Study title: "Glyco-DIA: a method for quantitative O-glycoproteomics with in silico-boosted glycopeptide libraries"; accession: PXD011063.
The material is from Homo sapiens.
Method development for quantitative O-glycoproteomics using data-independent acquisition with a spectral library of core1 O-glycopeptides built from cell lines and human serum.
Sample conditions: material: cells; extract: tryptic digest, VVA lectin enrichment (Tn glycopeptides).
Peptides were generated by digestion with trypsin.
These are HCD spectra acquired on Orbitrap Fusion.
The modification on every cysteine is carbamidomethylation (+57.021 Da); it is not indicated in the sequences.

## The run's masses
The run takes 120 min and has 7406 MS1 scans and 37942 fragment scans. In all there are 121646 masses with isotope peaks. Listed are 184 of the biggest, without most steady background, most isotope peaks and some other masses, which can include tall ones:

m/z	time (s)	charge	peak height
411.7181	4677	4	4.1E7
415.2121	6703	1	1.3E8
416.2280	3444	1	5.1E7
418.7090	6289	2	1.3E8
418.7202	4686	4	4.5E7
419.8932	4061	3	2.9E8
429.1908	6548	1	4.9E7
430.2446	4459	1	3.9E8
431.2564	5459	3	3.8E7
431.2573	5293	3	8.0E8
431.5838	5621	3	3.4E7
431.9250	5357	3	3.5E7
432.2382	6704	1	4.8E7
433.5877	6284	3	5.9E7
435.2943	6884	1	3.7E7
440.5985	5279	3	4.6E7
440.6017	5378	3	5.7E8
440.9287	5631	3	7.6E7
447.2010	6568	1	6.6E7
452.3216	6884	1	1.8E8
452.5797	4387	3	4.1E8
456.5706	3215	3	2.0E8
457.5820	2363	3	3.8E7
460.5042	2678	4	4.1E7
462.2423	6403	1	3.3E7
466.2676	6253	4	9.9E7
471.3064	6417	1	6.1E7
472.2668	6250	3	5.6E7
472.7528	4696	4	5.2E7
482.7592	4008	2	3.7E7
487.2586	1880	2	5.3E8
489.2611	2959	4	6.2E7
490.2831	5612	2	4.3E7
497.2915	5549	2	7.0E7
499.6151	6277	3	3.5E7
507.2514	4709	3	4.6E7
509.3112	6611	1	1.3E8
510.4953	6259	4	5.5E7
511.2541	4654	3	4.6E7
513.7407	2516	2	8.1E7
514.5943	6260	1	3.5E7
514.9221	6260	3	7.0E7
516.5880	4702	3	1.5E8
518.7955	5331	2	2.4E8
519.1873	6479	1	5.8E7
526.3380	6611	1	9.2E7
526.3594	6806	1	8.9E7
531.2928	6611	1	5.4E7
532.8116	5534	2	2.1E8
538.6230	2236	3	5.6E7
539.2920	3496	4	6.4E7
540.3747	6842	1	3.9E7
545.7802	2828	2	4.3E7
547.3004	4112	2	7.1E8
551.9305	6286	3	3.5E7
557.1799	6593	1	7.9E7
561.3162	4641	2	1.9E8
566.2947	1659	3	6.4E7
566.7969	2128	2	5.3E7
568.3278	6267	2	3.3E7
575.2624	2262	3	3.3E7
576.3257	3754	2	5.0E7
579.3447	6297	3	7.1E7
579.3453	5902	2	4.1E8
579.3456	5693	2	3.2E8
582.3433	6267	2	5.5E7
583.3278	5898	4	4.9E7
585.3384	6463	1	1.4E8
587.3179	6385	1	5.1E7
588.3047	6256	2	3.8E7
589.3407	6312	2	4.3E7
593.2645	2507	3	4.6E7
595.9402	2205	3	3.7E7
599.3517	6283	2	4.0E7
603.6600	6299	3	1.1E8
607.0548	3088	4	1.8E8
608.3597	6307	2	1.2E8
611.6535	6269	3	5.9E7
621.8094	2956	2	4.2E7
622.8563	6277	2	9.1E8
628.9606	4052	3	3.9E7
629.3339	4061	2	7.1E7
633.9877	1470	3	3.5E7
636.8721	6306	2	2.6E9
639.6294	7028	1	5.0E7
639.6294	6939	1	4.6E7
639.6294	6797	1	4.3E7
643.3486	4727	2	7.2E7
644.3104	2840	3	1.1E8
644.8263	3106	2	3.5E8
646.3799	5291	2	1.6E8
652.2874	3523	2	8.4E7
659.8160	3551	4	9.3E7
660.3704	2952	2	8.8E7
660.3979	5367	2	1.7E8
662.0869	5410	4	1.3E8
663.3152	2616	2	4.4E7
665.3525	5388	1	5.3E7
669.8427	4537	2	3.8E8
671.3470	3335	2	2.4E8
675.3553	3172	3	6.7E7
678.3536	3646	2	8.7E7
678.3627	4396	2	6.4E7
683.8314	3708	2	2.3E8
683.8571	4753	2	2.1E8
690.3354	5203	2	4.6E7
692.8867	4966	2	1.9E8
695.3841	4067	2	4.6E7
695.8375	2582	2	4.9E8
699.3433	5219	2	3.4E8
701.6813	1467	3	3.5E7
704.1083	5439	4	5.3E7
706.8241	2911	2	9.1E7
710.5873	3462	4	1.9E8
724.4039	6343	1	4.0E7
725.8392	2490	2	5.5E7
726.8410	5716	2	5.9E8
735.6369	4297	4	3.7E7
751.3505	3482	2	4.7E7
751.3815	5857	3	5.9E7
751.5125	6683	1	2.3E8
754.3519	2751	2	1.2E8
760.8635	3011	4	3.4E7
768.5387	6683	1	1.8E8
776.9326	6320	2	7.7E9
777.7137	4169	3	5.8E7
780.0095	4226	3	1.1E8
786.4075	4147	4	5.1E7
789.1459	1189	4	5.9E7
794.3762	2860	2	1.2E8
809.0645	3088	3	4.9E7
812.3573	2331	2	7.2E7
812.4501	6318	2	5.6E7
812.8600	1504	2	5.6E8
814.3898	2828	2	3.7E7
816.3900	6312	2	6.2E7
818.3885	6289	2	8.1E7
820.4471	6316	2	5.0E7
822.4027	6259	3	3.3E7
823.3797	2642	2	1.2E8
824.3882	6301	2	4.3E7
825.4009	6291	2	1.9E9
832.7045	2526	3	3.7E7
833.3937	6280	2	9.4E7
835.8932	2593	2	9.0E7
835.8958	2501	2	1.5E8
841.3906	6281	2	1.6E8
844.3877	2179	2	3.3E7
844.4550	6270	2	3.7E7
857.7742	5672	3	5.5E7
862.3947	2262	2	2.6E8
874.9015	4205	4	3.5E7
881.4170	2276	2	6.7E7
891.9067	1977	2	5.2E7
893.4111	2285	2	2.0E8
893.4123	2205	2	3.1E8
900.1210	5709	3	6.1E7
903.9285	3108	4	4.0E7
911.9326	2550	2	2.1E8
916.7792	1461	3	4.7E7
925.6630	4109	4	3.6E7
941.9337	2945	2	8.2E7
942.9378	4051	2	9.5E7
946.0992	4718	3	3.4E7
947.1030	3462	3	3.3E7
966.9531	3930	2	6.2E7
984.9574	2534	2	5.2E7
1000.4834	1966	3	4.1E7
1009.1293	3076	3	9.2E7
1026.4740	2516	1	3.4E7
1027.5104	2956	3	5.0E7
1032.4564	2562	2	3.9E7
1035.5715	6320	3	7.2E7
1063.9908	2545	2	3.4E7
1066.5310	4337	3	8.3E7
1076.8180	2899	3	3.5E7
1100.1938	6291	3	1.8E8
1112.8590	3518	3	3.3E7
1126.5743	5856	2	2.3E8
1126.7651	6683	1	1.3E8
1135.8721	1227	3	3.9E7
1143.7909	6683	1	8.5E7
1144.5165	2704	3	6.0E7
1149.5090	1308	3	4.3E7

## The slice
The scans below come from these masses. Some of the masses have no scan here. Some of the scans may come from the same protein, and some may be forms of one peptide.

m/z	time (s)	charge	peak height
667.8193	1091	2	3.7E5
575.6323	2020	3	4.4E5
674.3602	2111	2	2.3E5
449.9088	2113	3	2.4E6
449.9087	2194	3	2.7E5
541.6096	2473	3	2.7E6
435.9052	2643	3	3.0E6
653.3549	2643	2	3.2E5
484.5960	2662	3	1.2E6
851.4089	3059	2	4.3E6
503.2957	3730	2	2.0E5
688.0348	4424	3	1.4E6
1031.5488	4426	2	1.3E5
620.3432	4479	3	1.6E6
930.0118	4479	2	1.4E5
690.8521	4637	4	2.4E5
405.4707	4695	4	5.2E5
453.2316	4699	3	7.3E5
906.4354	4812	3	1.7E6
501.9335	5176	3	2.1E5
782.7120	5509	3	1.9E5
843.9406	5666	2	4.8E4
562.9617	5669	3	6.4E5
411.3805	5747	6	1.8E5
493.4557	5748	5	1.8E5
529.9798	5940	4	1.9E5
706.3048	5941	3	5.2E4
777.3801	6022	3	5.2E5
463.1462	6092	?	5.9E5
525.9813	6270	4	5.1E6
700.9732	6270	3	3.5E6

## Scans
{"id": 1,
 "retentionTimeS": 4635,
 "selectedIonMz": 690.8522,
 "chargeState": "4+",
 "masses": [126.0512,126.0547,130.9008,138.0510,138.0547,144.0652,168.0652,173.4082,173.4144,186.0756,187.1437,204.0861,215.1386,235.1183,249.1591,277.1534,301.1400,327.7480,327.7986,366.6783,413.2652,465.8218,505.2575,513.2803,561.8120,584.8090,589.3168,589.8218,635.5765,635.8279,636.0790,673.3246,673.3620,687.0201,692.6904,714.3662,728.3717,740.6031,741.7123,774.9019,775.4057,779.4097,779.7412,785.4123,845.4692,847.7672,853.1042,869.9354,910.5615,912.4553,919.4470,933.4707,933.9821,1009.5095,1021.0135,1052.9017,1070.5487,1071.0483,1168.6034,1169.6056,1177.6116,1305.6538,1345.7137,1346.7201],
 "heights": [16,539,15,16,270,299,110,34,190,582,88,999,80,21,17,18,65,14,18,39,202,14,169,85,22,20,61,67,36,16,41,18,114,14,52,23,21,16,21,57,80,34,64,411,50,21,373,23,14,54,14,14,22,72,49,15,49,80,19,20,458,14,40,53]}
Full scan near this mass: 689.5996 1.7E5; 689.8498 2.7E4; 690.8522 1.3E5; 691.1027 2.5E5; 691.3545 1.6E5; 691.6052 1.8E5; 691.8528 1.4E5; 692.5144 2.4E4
Fragment matches: 138.0547: HexNAc fragment | 144.0652: HexNAc fragment | 168.0652: HexNAc-2H2O | 186.0756: HexNAc-H2O | 187.1437: a2 | 204.0861: HexNAc | 215.1386: b2 | 235.1183: int PH | 505.2575: y10++ | 513.2803: y4 | 589.3168: b12++ | 589.8218: b12++ isotope | 673.3620: b14++ | 692.6904: b22+++ | 728.3717: y7 | 741.7123: b23+++ | 785.4123: Y0+++ | 853.1042: Y1+++ | 869.9354: y18++ | 912.4553: y9 | 933.9821: y19++ | 1009.5095: y10 | 1021.0135: y21++ | 1070.5487: y22++ | 1071.0483: y22++ isotope | 1305.6538: y14 | 1345.7137: b14 | 1346.7201: b14 isotope
Interpretation: TLVSSKPQAHGAPAPPSGSAPHFL and O-linked sugar of composition HexNAc2 (+406.159 Da), position not fixed by the fragments
Posterior probability: 0.90

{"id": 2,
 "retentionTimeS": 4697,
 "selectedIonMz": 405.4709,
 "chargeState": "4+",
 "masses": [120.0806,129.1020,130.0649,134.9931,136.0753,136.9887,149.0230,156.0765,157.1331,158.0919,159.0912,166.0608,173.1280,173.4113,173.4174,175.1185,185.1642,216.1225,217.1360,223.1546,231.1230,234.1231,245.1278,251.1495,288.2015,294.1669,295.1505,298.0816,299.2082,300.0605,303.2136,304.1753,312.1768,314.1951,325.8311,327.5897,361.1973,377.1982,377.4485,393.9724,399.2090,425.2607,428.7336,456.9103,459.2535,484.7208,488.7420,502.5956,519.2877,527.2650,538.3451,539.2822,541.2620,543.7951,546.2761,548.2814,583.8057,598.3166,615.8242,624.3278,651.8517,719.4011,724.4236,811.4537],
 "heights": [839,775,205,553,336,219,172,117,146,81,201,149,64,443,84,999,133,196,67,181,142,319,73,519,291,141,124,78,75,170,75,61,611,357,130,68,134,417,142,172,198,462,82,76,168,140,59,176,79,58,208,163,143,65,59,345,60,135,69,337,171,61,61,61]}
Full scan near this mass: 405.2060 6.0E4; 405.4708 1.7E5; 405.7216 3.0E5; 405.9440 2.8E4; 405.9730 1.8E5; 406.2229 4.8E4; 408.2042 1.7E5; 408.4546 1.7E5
Fragment matches: 136.0753: immonium Y | 158.0919: y1-NH3 | 159.0912: immonium W | 175.1185: y1 | 223.1546: a2 | 251.1495: b2 | 294.1669: y2-H2O | 295.1505: y2-NH3 | 312.1768: y2 | 377.1982: y11++++ | 377.4485: y11++++ isotope | 425.2607: y3 | 456.9103: y10+++ | 502.5956: y11+++ | 538.3451: y4 | 539.2822: y8++ | 541.2620: b8++ | 724.4236: y5 | 811.4537: y6
Interpretation: LHYKHESWLLHR
Posterior probability: 0.99

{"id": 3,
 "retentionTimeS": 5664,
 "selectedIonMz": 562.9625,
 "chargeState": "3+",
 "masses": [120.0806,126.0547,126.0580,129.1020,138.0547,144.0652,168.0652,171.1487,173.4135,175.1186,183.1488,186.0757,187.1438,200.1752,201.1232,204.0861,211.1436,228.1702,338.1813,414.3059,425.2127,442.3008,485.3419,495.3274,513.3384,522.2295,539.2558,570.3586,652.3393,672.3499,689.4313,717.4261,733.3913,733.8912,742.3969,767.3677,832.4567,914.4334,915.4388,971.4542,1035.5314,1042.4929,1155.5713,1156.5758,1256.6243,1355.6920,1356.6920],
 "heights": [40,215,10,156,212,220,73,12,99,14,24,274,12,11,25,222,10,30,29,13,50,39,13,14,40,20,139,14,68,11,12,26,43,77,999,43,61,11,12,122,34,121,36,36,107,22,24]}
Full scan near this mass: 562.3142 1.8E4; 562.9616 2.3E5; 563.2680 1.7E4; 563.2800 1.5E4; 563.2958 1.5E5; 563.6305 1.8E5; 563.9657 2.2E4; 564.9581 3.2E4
Fragment matches: 120.0806: immonium F | 138.0547: HexNAc fragment | 144.0652: HexNAc fragment | 168.0652: HexNAc-2H2O | 175.1186: y1 | 186.0757: HexNAc-H2O | 200.1752: a2 | 201.1232: int VT | 204.0861: HexNAc | 211.1436: b2-NH3 | 228.1702: b2 | 338.1813: y2 | 414.3059: a4 | 425.2127: y3 | 442.3008: b4 | 485.3419: a5 | 495.3274: b5-H2O | 513.3384: b5 | 522.2295: y4-NH3 | 539.2558: y4 | 570.3586: b6 | 652.3393: y5 | 689.4313: a7 | 717.4261: b7 | 742.3969: Y0++ | 767.3677: y6 | 832.4567: b8 | 914.4334: y7 | 915.4388: y7 isotope | 971.4542: y8 | 1042.4929: y9 | 1155.5713: y10 | 1156.5758: y10 isotope | 1256.6243: y11 | 1355.6920: y12 | 1356.6920: y12 isotope
Interpretation: KVTIAGFDLNSYR and O-linked sugar of composition HexNAc1 (+203.079 Da), position not fixed by the fragments
Posterior probability: 0.90

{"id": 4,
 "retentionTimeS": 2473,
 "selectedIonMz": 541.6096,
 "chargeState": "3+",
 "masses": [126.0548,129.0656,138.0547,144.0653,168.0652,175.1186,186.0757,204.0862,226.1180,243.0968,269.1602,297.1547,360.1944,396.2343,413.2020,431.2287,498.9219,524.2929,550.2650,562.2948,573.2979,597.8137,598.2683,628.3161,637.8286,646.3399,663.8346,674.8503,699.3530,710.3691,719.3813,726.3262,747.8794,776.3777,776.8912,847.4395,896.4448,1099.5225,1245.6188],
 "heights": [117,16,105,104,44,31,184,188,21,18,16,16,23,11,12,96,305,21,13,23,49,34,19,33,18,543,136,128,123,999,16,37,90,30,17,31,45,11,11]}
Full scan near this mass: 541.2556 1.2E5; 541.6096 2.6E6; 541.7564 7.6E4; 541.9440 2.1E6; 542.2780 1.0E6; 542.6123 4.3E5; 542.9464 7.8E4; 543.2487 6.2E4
Fragment matches: 129.0656: b2 | 138.0547: HexNAc fragment | 144.0653: HexNAc fragment | 168.0652: HexNAc-2H2O | 175.1186: y1 | 186.0757: HexNAc-H2O | 204.0862: HexNAc | 226.1180: b3 | 269.1602: a4 | 297.1547: b4 | 396.2343: int PAAR | 431.2287: y12+++ | 524.2929: b6 | 562.2948: y10++ | 573.2979: y5 | 597.8137: y11++ | 637.8286: y12-NH3++ | 646.3399: y12++ | 674.8503: y13++ | 710.3691: Y0++ | 847.4395: b9 | 896.4448: y8 | 1245.6188: b13
Interpretation: AGPAARPPEPT[Glycan:O-HexNAc1]AER
Posterior probability: 0.90

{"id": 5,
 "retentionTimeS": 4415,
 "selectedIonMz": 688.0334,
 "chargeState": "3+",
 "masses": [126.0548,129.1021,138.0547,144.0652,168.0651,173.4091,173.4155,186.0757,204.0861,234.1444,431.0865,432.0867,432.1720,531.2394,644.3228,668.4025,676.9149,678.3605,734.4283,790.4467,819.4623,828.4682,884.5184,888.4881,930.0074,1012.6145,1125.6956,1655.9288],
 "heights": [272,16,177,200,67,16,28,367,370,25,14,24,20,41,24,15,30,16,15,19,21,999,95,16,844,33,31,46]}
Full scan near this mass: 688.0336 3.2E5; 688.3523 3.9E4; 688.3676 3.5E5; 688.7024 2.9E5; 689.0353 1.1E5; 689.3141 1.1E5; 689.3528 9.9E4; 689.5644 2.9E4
Fragment matches: 129.1021: y1-H2O | 138.0547: HexNAc fragment | 144.0652: HexNAc fragment | 168.0651: HexNAc-2H2O | 186.0757: HexNAc-H2O | 204.0861: HexNAc | 234.1444: y2 | 432.1720: b4 | 531.2394: b5 | 644.3228: b6 | 668.4025: y13-NH3++ | 676.9149: y13++ | 734.4283: y14++ | 828.4682: Y0++ | 884.5184: y9 | 930.0074: Y1++ | 1012.6145: y10 | 1125.6956: y11 | 1655.9288: Y0
Interpretation: STDQVIKPVNVGALSK with O-linked sugar of composition HexNAc2 (+406.159 Da) (unlocalised)
Posterior probability: 0.90

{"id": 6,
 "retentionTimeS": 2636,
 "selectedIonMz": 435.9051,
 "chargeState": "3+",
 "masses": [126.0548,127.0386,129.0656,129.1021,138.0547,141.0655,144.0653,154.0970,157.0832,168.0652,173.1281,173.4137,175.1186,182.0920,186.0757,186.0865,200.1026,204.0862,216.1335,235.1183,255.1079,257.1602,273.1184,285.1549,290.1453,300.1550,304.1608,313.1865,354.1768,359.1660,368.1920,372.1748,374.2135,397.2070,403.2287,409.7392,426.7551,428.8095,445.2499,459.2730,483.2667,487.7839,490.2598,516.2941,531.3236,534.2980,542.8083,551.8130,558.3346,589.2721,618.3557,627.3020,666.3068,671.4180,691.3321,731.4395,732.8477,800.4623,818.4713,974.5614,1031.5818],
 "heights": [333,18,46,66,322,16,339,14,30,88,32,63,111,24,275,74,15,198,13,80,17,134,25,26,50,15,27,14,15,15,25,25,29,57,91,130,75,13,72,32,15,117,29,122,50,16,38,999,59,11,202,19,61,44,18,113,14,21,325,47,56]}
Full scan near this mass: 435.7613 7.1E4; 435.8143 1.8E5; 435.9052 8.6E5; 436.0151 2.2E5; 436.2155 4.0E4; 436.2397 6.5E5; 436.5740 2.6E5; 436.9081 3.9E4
Fragment matches: 129.0656: b2 | 138.0547: HexNAc fragment | 144.0653: HexNAc fragment | 168.0652: HexNAc-2H2O | 175.1186: y1 | 186.0757: HexNAc-H2O | 186.0865: b3 | 204.0862: HexNAc | 216.1335: int SK | 257.1602: y4-H2O++ | 285.1549: b4 | 304.1608: y2 | 354.1768: b5-H2O | 403.2287: y3 | 409.7392: y7++ | 459.2730: y8++ | 487.7839: y9++ | 516.2941: y10++ | 531.3236: y4 | 551.8130: Y0++ | 618.3557: y5 | 731.4395: y6 | 800.4623: y7-H2O | 818.4713: y7 | 974.5614: y9 | 1031.5818: y10
Interpretation: AGGVSLSKVER plus O-linked sugar of composition HexNAc1 (+203.079 Da), site not determined
Posterior probability: 0.90

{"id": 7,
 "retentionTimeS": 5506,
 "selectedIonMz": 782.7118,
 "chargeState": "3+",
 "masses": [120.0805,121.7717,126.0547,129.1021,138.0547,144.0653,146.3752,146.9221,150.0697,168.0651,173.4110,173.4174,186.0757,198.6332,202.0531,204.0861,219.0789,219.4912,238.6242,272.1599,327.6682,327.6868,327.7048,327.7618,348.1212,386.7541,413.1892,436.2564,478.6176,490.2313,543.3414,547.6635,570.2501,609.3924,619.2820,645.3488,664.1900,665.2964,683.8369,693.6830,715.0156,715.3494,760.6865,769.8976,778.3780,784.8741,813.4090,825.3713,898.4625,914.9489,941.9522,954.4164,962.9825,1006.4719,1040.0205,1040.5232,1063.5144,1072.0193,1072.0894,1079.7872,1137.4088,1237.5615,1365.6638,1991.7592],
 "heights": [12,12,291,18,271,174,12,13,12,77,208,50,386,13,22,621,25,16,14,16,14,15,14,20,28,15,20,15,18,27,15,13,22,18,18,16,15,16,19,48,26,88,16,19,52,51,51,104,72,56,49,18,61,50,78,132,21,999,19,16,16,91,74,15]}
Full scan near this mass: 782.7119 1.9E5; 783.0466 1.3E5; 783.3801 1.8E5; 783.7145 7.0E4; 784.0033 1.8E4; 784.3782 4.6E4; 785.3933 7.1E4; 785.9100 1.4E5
Fragment matches: 120.0805: immonium F | 138.0547: HexNAc fragment | 144.0653: HexNAc fragment | 168.0651: HexNAc-2H2O | 186.0757: HexNAc-H2O | 204.0861: HexNAc | 219.0789: b2 | 348.1212: b3 | 413.1892: y8++ | 570.2501: y5 | 619.2820: y12++ | 665.2964: b6 | 715.0156: Y0+++ | 778.3780: b7 | 813.4090: y15++ | 825.3713: y8 | 898.4625: y17++ | 941.9522: b18++ | 954.4164: y9 | 962.9825: y18++ | 1006.4719: b19++ | 1072.0193: Y0++ | 1237.5615: y12 | 1365.6638: y13
Interpretation: AM[Oxidation]EGIFIKPSVEPSAGHDEL with O-linked sugar of composition HexNAc1 (+203.079 Da); the site is not settled
Posterior probability: 0.90

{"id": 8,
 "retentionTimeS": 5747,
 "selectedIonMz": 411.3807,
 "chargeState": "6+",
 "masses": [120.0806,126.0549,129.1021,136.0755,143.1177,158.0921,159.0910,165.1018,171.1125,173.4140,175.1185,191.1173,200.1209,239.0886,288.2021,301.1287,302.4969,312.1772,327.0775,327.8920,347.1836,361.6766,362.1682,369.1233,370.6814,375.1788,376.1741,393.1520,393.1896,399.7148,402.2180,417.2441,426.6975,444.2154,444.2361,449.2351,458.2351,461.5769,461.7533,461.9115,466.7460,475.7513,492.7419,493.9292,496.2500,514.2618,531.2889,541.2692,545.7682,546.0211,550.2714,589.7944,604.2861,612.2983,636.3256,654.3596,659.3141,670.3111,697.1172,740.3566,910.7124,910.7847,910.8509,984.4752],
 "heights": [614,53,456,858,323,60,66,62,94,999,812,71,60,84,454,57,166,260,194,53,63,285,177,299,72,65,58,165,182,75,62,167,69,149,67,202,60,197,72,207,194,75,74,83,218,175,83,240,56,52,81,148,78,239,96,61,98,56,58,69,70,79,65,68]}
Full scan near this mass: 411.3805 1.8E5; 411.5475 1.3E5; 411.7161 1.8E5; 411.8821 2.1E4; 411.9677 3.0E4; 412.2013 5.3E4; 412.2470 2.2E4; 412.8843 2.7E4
Fragment matches: 120.0806: immonium F | 136.0755: immonium Y | 143.1177: a2 | 158.0921: y1-NH3 | 171.1125: b2 | 175.1185: y1 | 301.1287: int HY | 312.1772: y2 | 362.1682: y5-NH3++ | 370.6814: y5++ | 444.2154: y6++ | 449.2351: y3 | 461.5769: b12+++ | 461.9115: b12+++ isotope | 492.7419: y7++ | 493.9292: b13+++ | 514.2618: y12+++ | 541.2692: y8++ | 589.7944: y9++ | 612.2983: y4 | 654.3596: int PSFKPP | 740.3566: y5 | 984.4752: y7
Interpretation: LGLNQHYPSFKPPPFQYHHR
Posterior probability: 0.99

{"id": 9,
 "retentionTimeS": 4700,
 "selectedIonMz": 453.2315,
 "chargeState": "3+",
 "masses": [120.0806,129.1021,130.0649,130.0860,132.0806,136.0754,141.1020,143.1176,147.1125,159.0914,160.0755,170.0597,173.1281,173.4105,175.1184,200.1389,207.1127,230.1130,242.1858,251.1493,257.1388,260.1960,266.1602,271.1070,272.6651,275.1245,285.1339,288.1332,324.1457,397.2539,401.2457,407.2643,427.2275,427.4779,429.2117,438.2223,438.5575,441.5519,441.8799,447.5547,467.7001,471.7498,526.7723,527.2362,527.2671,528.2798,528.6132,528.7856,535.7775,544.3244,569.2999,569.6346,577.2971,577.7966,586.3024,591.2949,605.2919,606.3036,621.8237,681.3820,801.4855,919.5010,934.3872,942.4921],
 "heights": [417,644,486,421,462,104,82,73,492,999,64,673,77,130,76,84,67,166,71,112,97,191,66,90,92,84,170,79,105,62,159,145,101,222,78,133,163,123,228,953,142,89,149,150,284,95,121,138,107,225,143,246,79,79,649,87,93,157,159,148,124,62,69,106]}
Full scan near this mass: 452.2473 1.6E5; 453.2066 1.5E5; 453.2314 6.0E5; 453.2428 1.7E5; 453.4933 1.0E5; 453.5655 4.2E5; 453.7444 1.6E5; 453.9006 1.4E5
Fragment matches: 120.0806: immonium F | 129.1021: y1-H2O | 130.0860: y1-NH3 | 147.1125: y1 | 159.0914: immonium W | 230.1130: int TQ | 242.1858: y2-H2O | 257.1388: int FH-CO | 260.1960: y2 | 272.6651: y4++ | 275.1245: int HH | 285.1339: int FH | 288.1332: b2 | 407.2643: y3 | 447.5547: p-NH3+++ | 467.7001: b7-NH3++ | 471.7498: y7++ | 527.2362: int QNFH | 527.2671: y8-NH3++ | 535.7775: y8++ | 544.3244: y4 | 577.2971: y9-H2O++ | 577.7966: y9-H2O++ isotope | 586.3024: y9++ | 681.3820: y5 | 934.3872: b7-NH3 | 942.4921: y7
Interpretation: WTQNFHHFLK
Posterior probability: 0.99

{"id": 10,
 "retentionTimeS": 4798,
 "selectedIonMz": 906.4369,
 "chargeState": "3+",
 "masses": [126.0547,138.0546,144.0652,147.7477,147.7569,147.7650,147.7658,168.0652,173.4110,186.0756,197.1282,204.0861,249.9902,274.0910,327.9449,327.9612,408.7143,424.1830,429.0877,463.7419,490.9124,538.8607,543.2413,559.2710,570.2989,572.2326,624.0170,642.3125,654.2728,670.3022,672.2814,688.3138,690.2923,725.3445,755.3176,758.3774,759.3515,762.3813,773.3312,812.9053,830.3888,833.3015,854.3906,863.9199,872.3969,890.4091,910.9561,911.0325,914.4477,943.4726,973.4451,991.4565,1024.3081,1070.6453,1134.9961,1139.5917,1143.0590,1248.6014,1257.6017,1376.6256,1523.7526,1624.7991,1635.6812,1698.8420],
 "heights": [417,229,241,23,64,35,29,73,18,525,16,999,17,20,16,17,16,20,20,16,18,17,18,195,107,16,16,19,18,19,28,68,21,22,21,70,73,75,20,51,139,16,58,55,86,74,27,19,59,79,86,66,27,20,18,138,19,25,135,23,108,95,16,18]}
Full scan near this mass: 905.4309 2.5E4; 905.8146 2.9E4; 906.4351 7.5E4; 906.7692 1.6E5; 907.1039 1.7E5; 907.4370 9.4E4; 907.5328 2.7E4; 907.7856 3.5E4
Fragment matches: none made
Interpretation: no reliable match

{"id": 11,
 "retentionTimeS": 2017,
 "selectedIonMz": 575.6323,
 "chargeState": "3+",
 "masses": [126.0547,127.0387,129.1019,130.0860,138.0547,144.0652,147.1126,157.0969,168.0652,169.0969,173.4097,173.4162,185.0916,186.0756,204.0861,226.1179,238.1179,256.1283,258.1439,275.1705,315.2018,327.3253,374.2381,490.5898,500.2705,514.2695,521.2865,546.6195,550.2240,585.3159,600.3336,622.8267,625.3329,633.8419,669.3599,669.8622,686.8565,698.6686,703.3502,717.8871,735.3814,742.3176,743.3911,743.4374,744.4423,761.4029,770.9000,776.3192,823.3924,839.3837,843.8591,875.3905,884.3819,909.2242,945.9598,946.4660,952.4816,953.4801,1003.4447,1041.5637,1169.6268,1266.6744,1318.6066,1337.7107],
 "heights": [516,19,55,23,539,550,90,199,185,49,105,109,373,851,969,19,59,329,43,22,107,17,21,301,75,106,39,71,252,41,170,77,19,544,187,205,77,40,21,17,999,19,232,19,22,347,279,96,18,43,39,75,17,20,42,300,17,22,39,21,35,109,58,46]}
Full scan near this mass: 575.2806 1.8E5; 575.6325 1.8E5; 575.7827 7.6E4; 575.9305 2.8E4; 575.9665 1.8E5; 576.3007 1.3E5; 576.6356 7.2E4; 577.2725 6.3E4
Fragment matches: 129.1019: y1-H2O | 130.0860: y1-NH3 | 138.0547: HexNAc fragment | 144.0652: HexNAc fragment | 147.1126: y1 | 157.0969: a2 | 168.0652: HexNAc-2H2O | 169.0969: int PA | 185.0916: b2 | 186.0756: HexNAc-H2O | 204.0861: HexNAc | 226.1179: int APG | 238.1179: b3-H2O | 256.1283: b3 | 315.2018: y3 | 521.2865: y10++ | 585.3159: y12++ | 600.3336: y6 | 625.3329: y13-NH3++ | 633.8419: y13++ | 669.3599: y14++ | 669.8622: y14++ isotope | 717.8871: y15++ | 761.4029: Y0++ | 1041.5637: y10 | 1169.6268: y12 | 1266.6744: y13 | 1337.7107: y14
Interpretation: SPAPGAPTRSPSTPAK with O-linked sugar of composition HexNAc1 (+203.079 Da); the site is not settled
Posterior probability: 0.90

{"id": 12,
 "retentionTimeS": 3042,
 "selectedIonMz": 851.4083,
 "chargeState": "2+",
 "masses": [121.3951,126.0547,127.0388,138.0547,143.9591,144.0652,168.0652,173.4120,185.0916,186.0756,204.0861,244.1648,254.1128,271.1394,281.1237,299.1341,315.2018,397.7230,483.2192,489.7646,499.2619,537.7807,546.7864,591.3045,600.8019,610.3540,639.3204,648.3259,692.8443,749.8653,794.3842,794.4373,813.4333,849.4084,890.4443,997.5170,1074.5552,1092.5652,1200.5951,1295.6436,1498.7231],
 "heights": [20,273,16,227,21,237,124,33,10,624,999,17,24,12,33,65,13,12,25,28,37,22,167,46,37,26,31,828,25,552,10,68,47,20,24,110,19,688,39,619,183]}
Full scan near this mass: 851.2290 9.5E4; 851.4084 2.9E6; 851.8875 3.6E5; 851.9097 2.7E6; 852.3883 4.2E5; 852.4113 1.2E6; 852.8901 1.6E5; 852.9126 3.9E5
Fragment matches: 138.0547: HexNAc fragment | 144.0652: HexNAc fragment | 168.0652: HexNAc-2H2O | 185.0916: int PS | 186.0756: HexNAc-H2O | 204.0861: HexNAc | 244.1648: y2 | 271.1394: a4 | 281.1237: b4-H2O | 299.1341: b4 | 315.2018: y3 | 397.7230: y8++ | 483.2192: b6 | 489.7646: y10++ | 546.7864: Y0++ | 610.3540: y6 | 648.3259: Y1++ | 794.4373: y8 | 849.4084: b10 | 1092.5652: Y0 | 1295.6436: Y1
Interpretation: GGPSPSPPTAPK with O-linked sugar of composition HexNAc3 (+609.238 Da) (unlocalised)
Posterior probability: 0.90

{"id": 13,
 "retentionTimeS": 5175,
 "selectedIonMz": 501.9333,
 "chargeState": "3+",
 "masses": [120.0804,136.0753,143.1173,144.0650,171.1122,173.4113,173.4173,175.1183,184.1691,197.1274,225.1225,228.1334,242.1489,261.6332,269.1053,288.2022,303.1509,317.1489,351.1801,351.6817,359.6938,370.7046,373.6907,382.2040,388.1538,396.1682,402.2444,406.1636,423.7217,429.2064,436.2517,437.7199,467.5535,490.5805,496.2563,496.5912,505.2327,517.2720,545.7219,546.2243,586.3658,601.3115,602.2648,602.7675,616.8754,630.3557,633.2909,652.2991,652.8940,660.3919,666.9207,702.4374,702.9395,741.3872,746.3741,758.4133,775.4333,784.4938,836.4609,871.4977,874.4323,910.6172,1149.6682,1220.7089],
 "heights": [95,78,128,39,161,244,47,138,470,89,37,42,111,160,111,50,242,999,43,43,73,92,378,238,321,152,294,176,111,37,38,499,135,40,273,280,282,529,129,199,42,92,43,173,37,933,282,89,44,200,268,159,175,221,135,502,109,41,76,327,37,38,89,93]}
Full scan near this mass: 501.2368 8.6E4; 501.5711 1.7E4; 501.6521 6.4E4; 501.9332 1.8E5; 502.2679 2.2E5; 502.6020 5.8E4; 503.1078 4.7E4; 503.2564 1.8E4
Fragment matches: 175.1183: y1 | 228.1334: int VQ | 242.1489: int QL | 269.1053: b2 | 288.2022: y2 | 317.1489: b5++ | 370.7046: y6-H2O++ | 373.6907: b6++ | 388.1538: b3-H2O | 402.2444: y3 | 406.1636: b3 | 429.2064: b7-NH3++ | 436.2517: y7++ | 437.7199: b7++ | 496.2563: p-NH3+++ | 496.5912: p-NH3+++ isotope | 505.2327: b4 | 517.2720: y4 | 630.3557: y5 | 633.2909: b5 | 741.3872: y6-NH3 | 746.3741: b6 | 758.4133: y6 | 871.4977: y7 | 874.4323: b7
Interpretation: HMHVQLQLDNLR
Posterior probability: 0.99

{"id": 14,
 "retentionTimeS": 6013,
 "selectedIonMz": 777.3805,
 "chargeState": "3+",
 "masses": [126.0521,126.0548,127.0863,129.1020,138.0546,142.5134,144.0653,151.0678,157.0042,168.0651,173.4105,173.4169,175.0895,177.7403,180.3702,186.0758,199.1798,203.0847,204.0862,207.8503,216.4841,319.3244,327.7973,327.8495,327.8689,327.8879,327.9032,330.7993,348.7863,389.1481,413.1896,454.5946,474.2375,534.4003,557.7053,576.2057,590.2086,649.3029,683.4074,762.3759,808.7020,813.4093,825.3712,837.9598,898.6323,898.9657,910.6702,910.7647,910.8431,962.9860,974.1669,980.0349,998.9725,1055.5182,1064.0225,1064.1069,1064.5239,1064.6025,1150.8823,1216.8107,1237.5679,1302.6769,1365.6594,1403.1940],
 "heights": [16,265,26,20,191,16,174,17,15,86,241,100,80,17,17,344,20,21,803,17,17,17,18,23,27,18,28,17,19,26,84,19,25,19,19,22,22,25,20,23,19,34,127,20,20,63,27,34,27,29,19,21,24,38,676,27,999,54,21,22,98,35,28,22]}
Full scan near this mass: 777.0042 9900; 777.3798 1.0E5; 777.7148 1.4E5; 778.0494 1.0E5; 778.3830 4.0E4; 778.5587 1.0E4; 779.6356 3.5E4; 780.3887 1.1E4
Fragment matches: none made
Interpretation: no reliable match

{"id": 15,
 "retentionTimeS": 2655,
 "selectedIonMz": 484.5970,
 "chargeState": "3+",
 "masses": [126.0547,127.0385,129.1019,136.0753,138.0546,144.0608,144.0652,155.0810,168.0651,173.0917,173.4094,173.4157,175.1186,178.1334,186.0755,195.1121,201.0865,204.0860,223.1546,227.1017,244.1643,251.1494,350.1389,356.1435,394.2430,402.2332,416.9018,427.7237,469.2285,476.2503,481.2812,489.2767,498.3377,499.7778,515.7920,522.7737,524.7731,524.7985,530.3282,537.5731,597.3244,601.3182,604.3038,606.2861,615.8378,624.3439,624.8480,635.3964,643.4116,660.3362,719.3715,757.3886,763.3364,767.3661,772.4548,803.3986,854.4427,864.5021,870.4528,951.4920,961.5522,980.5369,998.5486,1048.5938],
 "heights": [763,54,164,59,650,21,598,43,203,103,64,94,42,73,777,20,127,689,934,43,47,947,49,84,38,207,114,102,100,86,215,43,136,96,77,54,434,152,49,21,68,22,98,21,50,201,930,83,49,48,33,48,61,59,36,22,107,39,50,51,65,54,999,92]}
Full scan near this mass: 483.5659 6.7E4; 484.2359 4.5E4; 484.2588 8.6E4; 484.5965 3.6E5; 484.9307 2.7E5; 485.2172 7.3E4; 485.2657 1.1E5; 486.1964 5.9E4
Fragment matches: 129.1019: y1-H2O | 138.0546: HexNAc fragment | 144.0652: HexNAc fragment | 168.0651: HexNAc-2H2O | 186.0755: HexNAc-H2O | 204.0860: HexNAc | 223.1546: a2 | 227.1017: int PE | 251.1494: b2 | 356.1435: int PEE | 402.2332: y4 | 416.9018: Y0+++ | 469.2285: int IPEE | 499.7778: y9++ | 530.3282: y5 | 597.3244: int PEELK | 606.2861: b5 | 624.8480: Y0++ | 643.4116: y6 | 719.3715: b6 | 772.4548: y7 | 980.5369: y9-H2O | 998.5486: y9
Interpretation: HIPEELKPT[Glycan:O-HexNAc1]GK
Posterior probability: 0.90

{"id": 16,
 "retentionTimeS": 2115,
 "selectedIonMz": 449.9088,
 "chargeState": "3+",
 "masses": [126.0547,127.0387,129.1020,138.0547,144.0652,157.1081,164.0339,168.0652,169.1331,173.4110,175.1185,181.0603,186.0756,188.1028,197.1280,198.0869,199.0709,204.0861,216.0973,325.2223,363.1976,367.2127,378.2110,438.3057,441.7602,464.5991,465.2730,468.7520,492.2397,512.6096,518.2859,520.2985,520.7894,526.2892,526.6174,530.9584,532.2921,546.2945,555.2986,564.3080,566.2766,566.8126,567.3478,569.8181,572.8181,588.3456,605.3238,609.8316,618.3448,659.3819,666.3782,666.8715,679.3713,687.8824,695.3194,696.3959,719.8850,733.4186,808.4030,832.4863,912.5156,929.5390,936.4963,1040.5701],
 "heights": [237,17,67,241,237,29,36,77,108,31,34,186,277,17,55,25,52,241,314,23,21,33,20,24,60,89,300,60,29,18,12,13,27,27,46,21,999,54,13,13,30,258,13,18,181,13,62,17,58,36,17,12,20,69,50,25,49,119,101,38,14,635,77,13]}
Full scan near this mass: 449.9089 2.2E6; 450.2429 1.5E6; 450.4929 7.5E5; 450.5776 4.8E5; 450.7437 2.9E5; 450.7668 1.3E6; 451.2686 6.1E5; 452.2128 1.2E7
Fragment matches: 138.0547: HexNAc fragment | 144.0652: HexNAc fragment | 157.1081: y1-H2O | 168.0652: HexNAc-2H2O | 169.1331: int PV-CO | 175.1185: y1 | 186.0756: HexNAc-H2O | 188.1028: a2 | 197.1280: int PV | 198.0869: b2-H2O | 199.0709: b2-NH3 | 204.0861: HexNAc | 216.0973: b2 | 325.2223: int PVK | 363.1976: y3 | 367.2127: y6++ | 438.3057: int PVKL | 465.2730: y8++ | 492.2397: y4 | 520.2985: y9-H2O++ | 520.7894: y9-NH3++ | 567.3478: int PVKLE | 572.8181: Y0++ | 605.3238: y5 | 733.4186: y6 | 832.4863: y7 | 912.5156: y8-NH3 | 929.5390: y8 | 1040.5701: y9-NH3
Interpretation: SQPVKLESTR with O-linked sugar of composition HexNAc1 (+203.079 Da) (unlocalised)
Posterior probability: 0.90

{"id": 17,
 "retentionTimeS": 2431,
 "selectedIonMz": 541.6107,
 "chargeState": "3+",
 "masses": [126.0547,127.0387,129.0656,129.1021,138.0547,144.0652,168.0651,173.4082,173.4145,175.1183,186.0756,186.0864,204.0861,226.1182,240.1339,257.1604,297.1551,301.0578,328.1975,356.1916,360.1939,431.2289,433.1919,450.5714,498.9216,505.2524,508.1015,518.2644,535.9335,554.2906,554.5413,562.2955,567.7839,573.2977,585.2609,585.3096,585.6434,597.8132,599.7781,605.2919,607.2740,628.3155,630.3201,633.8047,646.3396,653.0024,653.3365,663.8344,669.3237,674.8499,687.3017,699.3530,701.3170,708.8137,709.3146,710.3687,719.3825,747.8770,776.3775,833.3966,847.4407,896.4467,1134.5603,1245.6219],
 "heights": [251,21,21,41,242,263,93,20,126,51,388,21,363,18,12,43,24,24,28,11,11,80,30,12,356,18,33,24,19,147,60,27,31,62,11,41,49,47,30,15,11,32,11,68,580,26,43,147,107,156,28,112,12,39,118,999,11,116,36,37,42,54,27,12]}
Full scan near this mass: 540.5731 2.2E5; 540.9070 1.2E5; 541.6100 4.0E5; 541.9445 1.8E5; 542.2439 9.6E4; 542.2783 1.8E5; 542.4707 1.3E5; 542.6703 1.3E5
Fragment matches: 129.0656: b2 | 138.0547: HexNAc fragment | 144.0652: HexNAc fragment | 168.0651: HexNAc-2H2O | 175.1183: y1 | 186.0756: HexNAc-H2O | 204.0861: HexNAc | 226.1182: b3 | 240.1339: int PAA | 297.1551: b4 | 431.2289: y12+++ | 518.2644: y9-NH3++ | 562.2955: y10++ | 573.2977: y5 | 597.8132: y11++ | 646.3396: y12++ | 674.8499: y13++ | 710.3687: Y0++ | 847.4407: b9 | 896.4467: y8 | 1245.6219: b13
Interpretation: AGPAARPPEPT[Glycan:O-HexNAc1]AER
Posterior probability: 0.90

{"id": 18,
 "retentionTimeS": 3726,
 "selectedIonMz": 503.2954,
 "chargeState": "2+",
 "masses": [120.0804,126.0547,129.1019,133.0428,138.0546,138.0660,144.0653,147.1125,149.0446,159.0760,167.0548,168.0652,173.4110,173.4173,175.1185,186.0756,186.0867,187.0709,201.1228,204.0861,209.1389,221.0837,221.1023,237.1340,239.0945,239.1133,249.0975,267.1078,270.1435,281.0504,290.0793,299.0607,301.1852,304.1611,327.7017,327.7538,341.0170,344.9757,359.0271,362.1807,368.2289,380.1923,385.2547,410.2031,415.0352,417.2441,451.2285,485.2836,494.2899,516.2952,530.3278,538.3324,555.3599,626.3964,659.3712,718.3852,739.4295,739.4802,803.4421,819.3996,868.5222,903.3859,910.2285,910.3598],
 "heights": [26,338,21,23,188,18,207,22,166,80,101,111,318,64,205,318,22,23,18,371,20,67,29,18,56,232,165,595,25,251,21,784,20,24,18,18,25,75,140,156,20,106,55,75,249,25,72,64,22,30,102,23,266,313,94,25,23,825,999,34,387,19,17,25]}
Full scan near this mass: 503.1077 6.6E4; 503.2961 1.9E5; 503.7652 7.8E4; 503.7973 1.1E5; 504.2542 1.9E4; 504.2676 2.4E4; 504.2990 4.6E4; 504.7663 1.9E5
Fragment matches: 175.1185: y1 | 239.1133: a2 | 249.0975: b2-H2O | 267.1078: b2 | 362.1807: b3-H2O | 380.1923: b3 | 451.2285: b4 | 494.2899: p-H2O++ | 538.3324: y5-NH3 | 555.3599: y5 | 626.3964: y6 | 718.3852: b7 | 739.4802: y7 | 868.5222: y8
Interpretation: HEIAPGIIR
Posterior probability: 0.99

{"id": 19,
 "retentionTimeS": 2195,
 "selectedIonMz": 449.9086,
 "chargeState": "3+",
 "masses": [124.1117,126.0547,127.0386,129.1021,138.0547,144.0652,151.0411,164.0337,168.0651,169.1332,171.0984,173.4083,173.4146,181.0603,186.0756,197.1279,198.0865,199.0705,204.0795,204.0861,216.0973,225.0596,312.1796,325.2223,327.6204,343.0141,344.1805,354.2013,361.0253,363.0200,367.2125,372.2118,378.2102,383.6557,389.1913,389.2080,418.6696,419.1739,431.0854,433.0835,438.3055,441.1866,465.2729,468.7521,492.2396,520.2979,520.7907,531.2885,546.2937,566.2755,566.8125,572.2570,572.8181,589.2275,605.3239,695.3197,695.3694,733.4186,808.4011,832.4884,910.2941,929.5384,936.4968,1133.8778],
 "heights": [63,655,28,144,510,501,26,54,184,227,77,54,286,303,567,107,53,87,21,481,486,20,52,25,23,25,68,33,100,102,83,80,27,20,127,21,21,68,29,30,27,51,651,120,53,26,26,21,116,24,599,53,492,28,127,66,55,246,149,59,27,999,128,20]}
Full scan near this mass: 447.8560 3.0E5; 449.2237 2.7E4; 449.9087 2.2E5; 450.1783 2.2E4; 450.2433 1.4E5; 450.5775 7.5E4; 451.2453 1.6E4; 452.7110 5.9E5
Fragment matches: 138.0547: HexNAc fragment | 144.0652: HexNAc fragment | 168.0651: HexNAc-2H2O | 169.1332: int PV-CO | 186.0756: HexNAc-H2O | 197.1279: int PV | 198.0865: b2-H2O | 199.0705: b2-NH3 | 204.0861: HexNAc | 216.0973: b2 | 325.2223: int PVK | 367.2125: y6++ | 438.3055: int PVKL | 465.2729: y8++ | 492.2396: y4 | 520.2979: y9-H2O++ | 520.7907: y9-NH3++ | 572.8181: Y0++ | 605.3239: y5 | 733.4186: y6 | 832.4884: y7 | 929.5384: y8
Interpretation: SQPVKLESTR + O-linked sugar of composition HexNAc1 (+203.079 Da) (site open)
Posterior probability: 0.90

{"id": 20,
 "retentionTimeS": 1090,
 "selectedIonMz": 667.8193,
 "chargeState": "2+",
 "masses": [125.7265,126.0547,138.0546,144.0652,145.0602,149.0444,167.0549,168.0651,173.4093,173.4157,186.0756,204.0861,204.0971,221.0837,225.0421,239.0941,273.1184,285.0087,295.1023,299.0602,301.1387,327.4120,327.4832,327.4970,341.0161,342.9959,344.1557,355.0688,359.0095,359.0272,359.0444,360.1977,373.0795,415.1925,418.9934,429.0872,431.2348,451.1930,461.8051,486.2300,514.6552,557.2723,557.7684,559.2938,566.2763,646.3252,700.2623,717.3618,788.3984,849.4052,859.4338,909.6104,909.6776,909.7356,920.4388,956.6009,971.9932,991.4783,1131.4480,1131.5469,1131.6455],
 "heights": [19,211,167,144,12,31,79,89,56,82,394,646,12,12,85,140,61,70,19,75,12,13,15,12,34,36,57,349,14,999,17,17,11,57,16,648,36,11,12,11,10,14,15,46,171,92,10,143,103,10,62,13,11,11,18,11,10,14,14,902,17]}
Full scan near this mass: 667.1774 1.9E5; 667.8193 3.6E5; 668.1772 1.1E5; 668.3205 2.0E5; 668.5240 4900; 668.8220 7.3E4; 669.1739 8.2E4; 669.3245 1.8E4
Fragment matches: 138.0546: HexNAc fragment | 144.0652: HexNAc fragment | 145.0602: b2 | 168.0651: HexNAc-2H2O | 186.0756: HexNAc-H2O | 204.0861: HexNAc | 273.1184: b3 | 344.1557: b4 | 360.1977: y4 | 415.1925: b5 | 431.2348: y5 | 486.2300: b6 | 559.2938: y6 | 566.2763: Y0++ | 646.3252: y7 | 717.3618: y8 | 788.3984: y9 | 859.4338: y10 | 1131.5469: Y0
Interpretation: SGQAAASQAGGAR with O-linked sugar of composition HexNAc1 (+203.079 Da) (unlocalised)
Posterior probability: 0.90

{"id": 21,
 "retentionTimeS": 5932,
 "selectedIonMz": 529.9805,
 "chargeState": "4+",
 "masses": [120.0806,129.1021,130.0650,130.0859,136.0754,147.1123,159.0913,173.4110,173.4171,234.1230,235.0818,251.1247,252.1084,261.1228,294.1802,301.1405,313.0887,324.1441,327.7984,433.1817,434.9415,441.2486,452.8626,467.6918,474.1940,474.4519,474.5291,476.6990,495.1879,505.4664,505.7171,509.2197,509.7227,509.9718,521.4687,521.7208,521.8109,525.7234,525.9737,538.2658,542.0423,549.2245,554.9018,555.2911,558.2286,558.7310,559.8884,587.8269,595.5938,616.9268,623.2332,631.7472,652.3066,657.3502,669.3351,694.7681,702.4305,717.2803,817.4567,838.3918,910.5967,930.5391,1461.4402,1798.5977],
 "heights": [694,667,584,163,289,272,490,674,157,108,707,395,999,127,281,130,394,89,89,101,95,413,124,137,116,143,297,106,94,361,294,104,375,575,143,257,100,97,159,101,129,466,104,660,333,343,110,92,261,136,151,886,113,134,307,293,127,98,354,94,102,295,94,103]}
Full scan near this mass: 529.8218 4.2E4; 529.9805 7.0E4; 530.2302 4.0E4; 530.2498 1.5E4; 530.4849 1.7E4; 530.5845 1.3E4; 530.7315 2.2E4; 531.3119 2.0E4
Fragment matches: 120.0806: immonium F | 129.1021: y1-H2O | 130.0859: y1-NH3 | 136.0754: immonium Y | 147.1123: y1 | 159.0913: immonium W | 235.0818: b2-NH3 | 252.1084: b2 | 294.1802: y2 | 433.1817: b7++ | 441.2486: y3 | 467.6918: b8-H2O++ | 476.6990: b8++ | 525.7234: p-NH3++++ | 525.9737: p-NH3++++ isotope | 538.2658: y4-NH3 | 549.2245: b9-H2O++ | 555.2911: y4 | 558.2286: b9++ | 558.7310: b9++ isotope | 623.2332: b10-NH3++ | 631.7472: b10++ | 652.3066: y5-NH3 | 669.3351: y5 | 838.3918: y6-NH3
Interpretation: NHPESYHSYM[Oxidation]WNNFFK
Posterior probability: 0.99

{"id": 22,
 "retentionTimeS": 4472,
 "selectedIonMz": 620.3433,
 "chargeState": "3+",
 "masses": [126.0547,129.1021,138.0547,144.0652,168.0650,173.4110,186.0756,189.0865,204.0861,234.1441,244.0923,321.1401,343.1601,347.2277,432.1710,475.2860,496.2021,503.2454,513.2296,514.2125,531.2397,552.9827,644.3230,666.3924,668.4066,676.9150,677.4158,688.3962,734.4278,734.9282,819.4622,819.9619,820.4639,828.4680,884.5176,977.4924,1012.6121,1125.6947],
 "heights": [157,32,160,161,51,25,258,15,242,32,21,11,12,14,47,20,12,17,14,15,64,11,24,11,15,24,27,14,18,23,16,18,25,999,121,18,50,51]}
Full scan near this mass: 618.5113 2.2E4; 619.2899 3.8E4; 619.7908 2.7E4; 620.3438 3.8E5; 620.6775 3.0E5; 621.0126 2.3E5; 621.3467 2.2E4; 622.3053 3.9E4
Fragment matches: 129.1021: y1-H2O | 138.0547: HexNAc fragment | 144.0652: HexNAc fragment | 168.0650: HexNAc-2H2O | 186.0756: HexNAc-H2O | 189.0865: b2 | 204.0861: HexNAc | 234.1441: y2 | 244.0923: int DQ | 343.1601: int DQV | 347.2277: y3 | 432.1710: b4 | 475.2860: y5 | 503.2454: a5 | 513.2296: b5-H2O | 514.2125: b5-NH3 | 531.2397: b5 | 644.3230: b6 | 668.4066: y13-NH3++ | 676.9150: y13++ | 677.4158: y13++ isotope | 688.3962: y7 | 734.4278: y14++ | 734.9282: y14++ isotope | 828.4680: Y0++ | 884.5176: y9 | 1012.6121: y10 | 1125.6947: y11
Interpretation: STDQVIKPVNVGALSK and O-linked sugar of composition HexNAc1 (+203.079 Da), position not fixed by the fragments
Posterior probability: 0.90

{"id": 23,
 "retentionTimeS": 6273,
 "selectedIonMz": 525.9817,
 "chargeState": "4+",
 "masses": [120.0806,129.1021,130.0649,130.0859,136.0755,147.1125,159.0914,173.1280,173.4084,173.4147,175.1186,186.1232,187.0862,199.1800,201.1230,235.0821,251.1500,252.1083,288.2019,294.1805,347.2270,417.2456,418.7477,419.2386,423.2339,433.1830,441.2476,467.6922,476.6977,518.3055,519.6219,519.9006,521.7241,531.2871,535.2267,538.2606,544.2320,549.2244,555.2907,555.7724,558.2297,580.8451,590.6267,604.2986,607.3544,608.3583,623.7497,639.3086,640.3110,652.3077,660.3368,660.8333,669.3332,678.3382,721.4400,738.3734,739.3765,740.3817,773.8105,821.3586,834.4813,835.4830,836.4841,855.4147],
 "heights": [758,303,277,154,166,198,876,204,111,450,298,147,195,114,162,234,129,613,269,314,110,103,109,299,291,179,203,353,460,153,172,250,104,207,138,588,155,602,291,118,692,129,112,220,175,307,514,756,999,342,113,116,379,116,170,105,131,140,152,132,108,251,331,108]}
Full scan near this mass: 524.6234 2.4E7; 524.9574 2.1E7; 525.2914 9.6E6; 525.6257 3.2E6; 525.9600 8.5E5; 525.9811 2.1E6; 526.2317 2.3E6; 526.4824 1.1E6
Compared with scan 21, this peptide measures about 16.00 Da lighter. Recurring here: that scan's b7++, b8++, b9++, y1, y2, y3, y4 and y5. Shifted by that mass, divided by the ion's charge: scan 21's b10++ to 623.7497.
Fragment matches: 120.0806: immonium F | 129.1021: y1-H2O | 130.0859: y1-NH3 | 136.0755: immonium Y | 147.1125: y1 | 159.0914: immonium W | 235.0821: b2-NH3 | 252.1083: b2 | 294.1805: y2 | 433.1830: b7++ | 441.2476: y3 | 467.6922: b8-H2O++ | 476.6977: b8++ | 521.7241: p-NH3++++ | 538.2606: y4-NH3 | 549.2244: b9-H2O++ | 555.2907: y4 | 558.2297: b9++ | 623.7497: b10++ | 652.3077: y5-NH3 | 669.3332: y5 | 773.8105: b12++ | 855.4147: y6
Interpretation: NHPESYHSYMWNNFFK
Posterior probability: 0.99

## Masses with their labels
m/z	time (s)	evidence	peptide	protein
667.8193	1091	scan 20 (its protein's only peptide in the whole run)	SGQAAASQAGGAR and O-linked sugar of composition HexNAc1 (+203.079 Da), position not fixed by the fragments	CHSY1 (rests on one peptide)
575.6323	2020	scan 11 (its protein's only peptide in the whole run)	SPAPGAPTRSPSTPAK, carrying O-linked sugar of composition HexNAc1 (+203.079 Da) at an undetermined site	MYBBP1A (rests on one peptide)
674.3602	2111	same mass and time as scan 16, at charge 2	SQPVKLESTR and O-linked sugar of composition HexNAc1 (+203.079 Da), position not fixed by the fragments	TPST1
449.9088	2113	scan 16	SQPVKLESTR and O-linked sugar of composition HexNAc1 (+203.079 Da), position not fixed by the fragments	TPST1
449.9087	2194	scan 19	SQPVKLESTR, carrying O-linked sugar of composition HexNAc1 (+203.079 Da) at an undetermined site	TPST1
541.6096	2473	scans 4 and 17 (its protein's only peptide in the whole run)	AGPAARPPEPT[Glycan:O-HexNAc1]AER	ERFE (rests on one peptide)
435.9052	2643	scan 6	AGGVSLSKVER and O-linked sugar of composition HexNAc1 (+203.079 Da), position not fixed by the fragments	TPST1
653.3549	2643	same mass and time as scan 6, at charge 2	AGGVSLSKVER with O-linked sugar of composition HexNAc1 (+203.079 Da) (unlocalised)	TPST1
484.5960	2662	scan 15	HIPEELKPT[Glycan:O-HexNAc1]GK	CHST10
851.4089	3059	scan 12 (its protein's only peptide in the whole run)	GGPSPSPPTAPK and O-linked sugar of composition HexNAc3 (+609.238 Da), position not fixed by the fragments	PLXNB1 (rests on one peptide)
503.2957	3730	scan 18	HEIAPGIIR	CHST10
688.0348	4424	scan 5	STDQVIKPVNVGALSK and O-linked sugar of composition HexNAc2 (+406.159 Da), position not fixed by the fragments	TPST1
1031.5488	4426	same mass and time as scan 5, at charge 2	STDQVIKPVNVGALSK plus O-linked sugar of composition HexNAc2 (+406.159 Da), site not determined	TPST1
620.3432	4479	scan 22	STDQVIKPVNVGALSK plus O-linked sugar of composition HexNAc1 (+203.079 Da), site not determined	TPST1
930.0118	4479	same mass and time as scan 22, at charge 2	STDQVIKPVNVGALSK and O-linked sugar of composition HexNAc1 (+203.079 Da), position not fixed by the fragments	TPST1
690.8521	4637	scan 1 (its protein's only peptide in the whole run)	TLVSSKPQAHGAPAPPSGSAPHFL with O-linked sugar of composition HexNAc2 (+406.159 Da); the site is not settled	ADM (rests on one peptide)
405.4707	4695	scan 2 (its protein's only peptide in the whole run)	LHYKHESWLLHR	DCK (rests on one peptide)
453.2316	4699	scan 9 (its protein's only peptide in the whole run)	WTQNFHHFLK	MAP4K2 (rests on one peptide)
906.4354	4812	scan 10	unknown	-
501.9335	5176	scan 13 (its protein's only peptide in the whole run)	HMHVQLQLDNLR	KIF15 (rests on one peptide)
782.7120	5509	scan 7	AM[Oxidation]EGIFIKPSVEPSAGHDEL with O-linked sugar of composition HexNAc1 (+203.079 Da) (unlocalised)	SDF2L1
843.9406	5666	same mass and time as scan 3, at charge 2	KVTIAGFDLNSYR with O-linked sugar of composition HexNAc1 (+203.079 Da); the site is not settled	TPST1
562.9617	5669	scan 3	KVTIAGFDLNSYR + O-linked sugar of composition HexNAc1 (+203.079 Da) (site open)	TPST1
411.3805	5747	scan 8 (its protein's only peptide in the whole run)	LGLNQHYPSFKPPPFQYHHR	PRDM2 (rests on one peptide)
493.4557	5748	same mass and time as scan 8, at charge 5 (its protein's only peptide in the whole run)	LGLNQHYPSFKPPPFQYHHR	PRDM2 (rests on one peptide)
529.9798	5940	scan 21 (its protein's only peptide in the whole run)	NHPESYHSYM[Oxidation]WNNFFK	GNPDA2 (rests on one peptide)
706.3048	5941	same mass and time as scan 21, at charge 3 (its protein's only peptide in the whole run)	NHPESYHSYM[Oxidation]WNNFFK	GNPDA2 (rests on one peptide)
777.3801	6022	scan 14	unknown	-
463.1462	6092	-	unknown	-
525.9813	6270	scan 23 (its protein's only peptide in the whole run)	NHPESYHSYMWNNFFK	GNPDA2 (rests on one peptide)
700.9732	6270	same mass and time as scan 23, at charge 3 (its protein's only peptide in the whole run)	NHPESYHSYMWNNFFK	GNPDA2 (rests on one peptide)

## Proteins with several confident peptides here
- Scans 3, 5, 6, 16, 19 and 22: 4 peptides of Protein-tyrosine sulfotransferase 1 (TPST1, O60507). These scans cover residues 39-48, 197-209 and 275-301 of its 370 residues.
- Scans 15 and 18: 2 peptides of Carbohydrate sulfotransferase 10 (CHST10, O43529). These scans cover residues 58-68 and 215-223 of its 356 residues.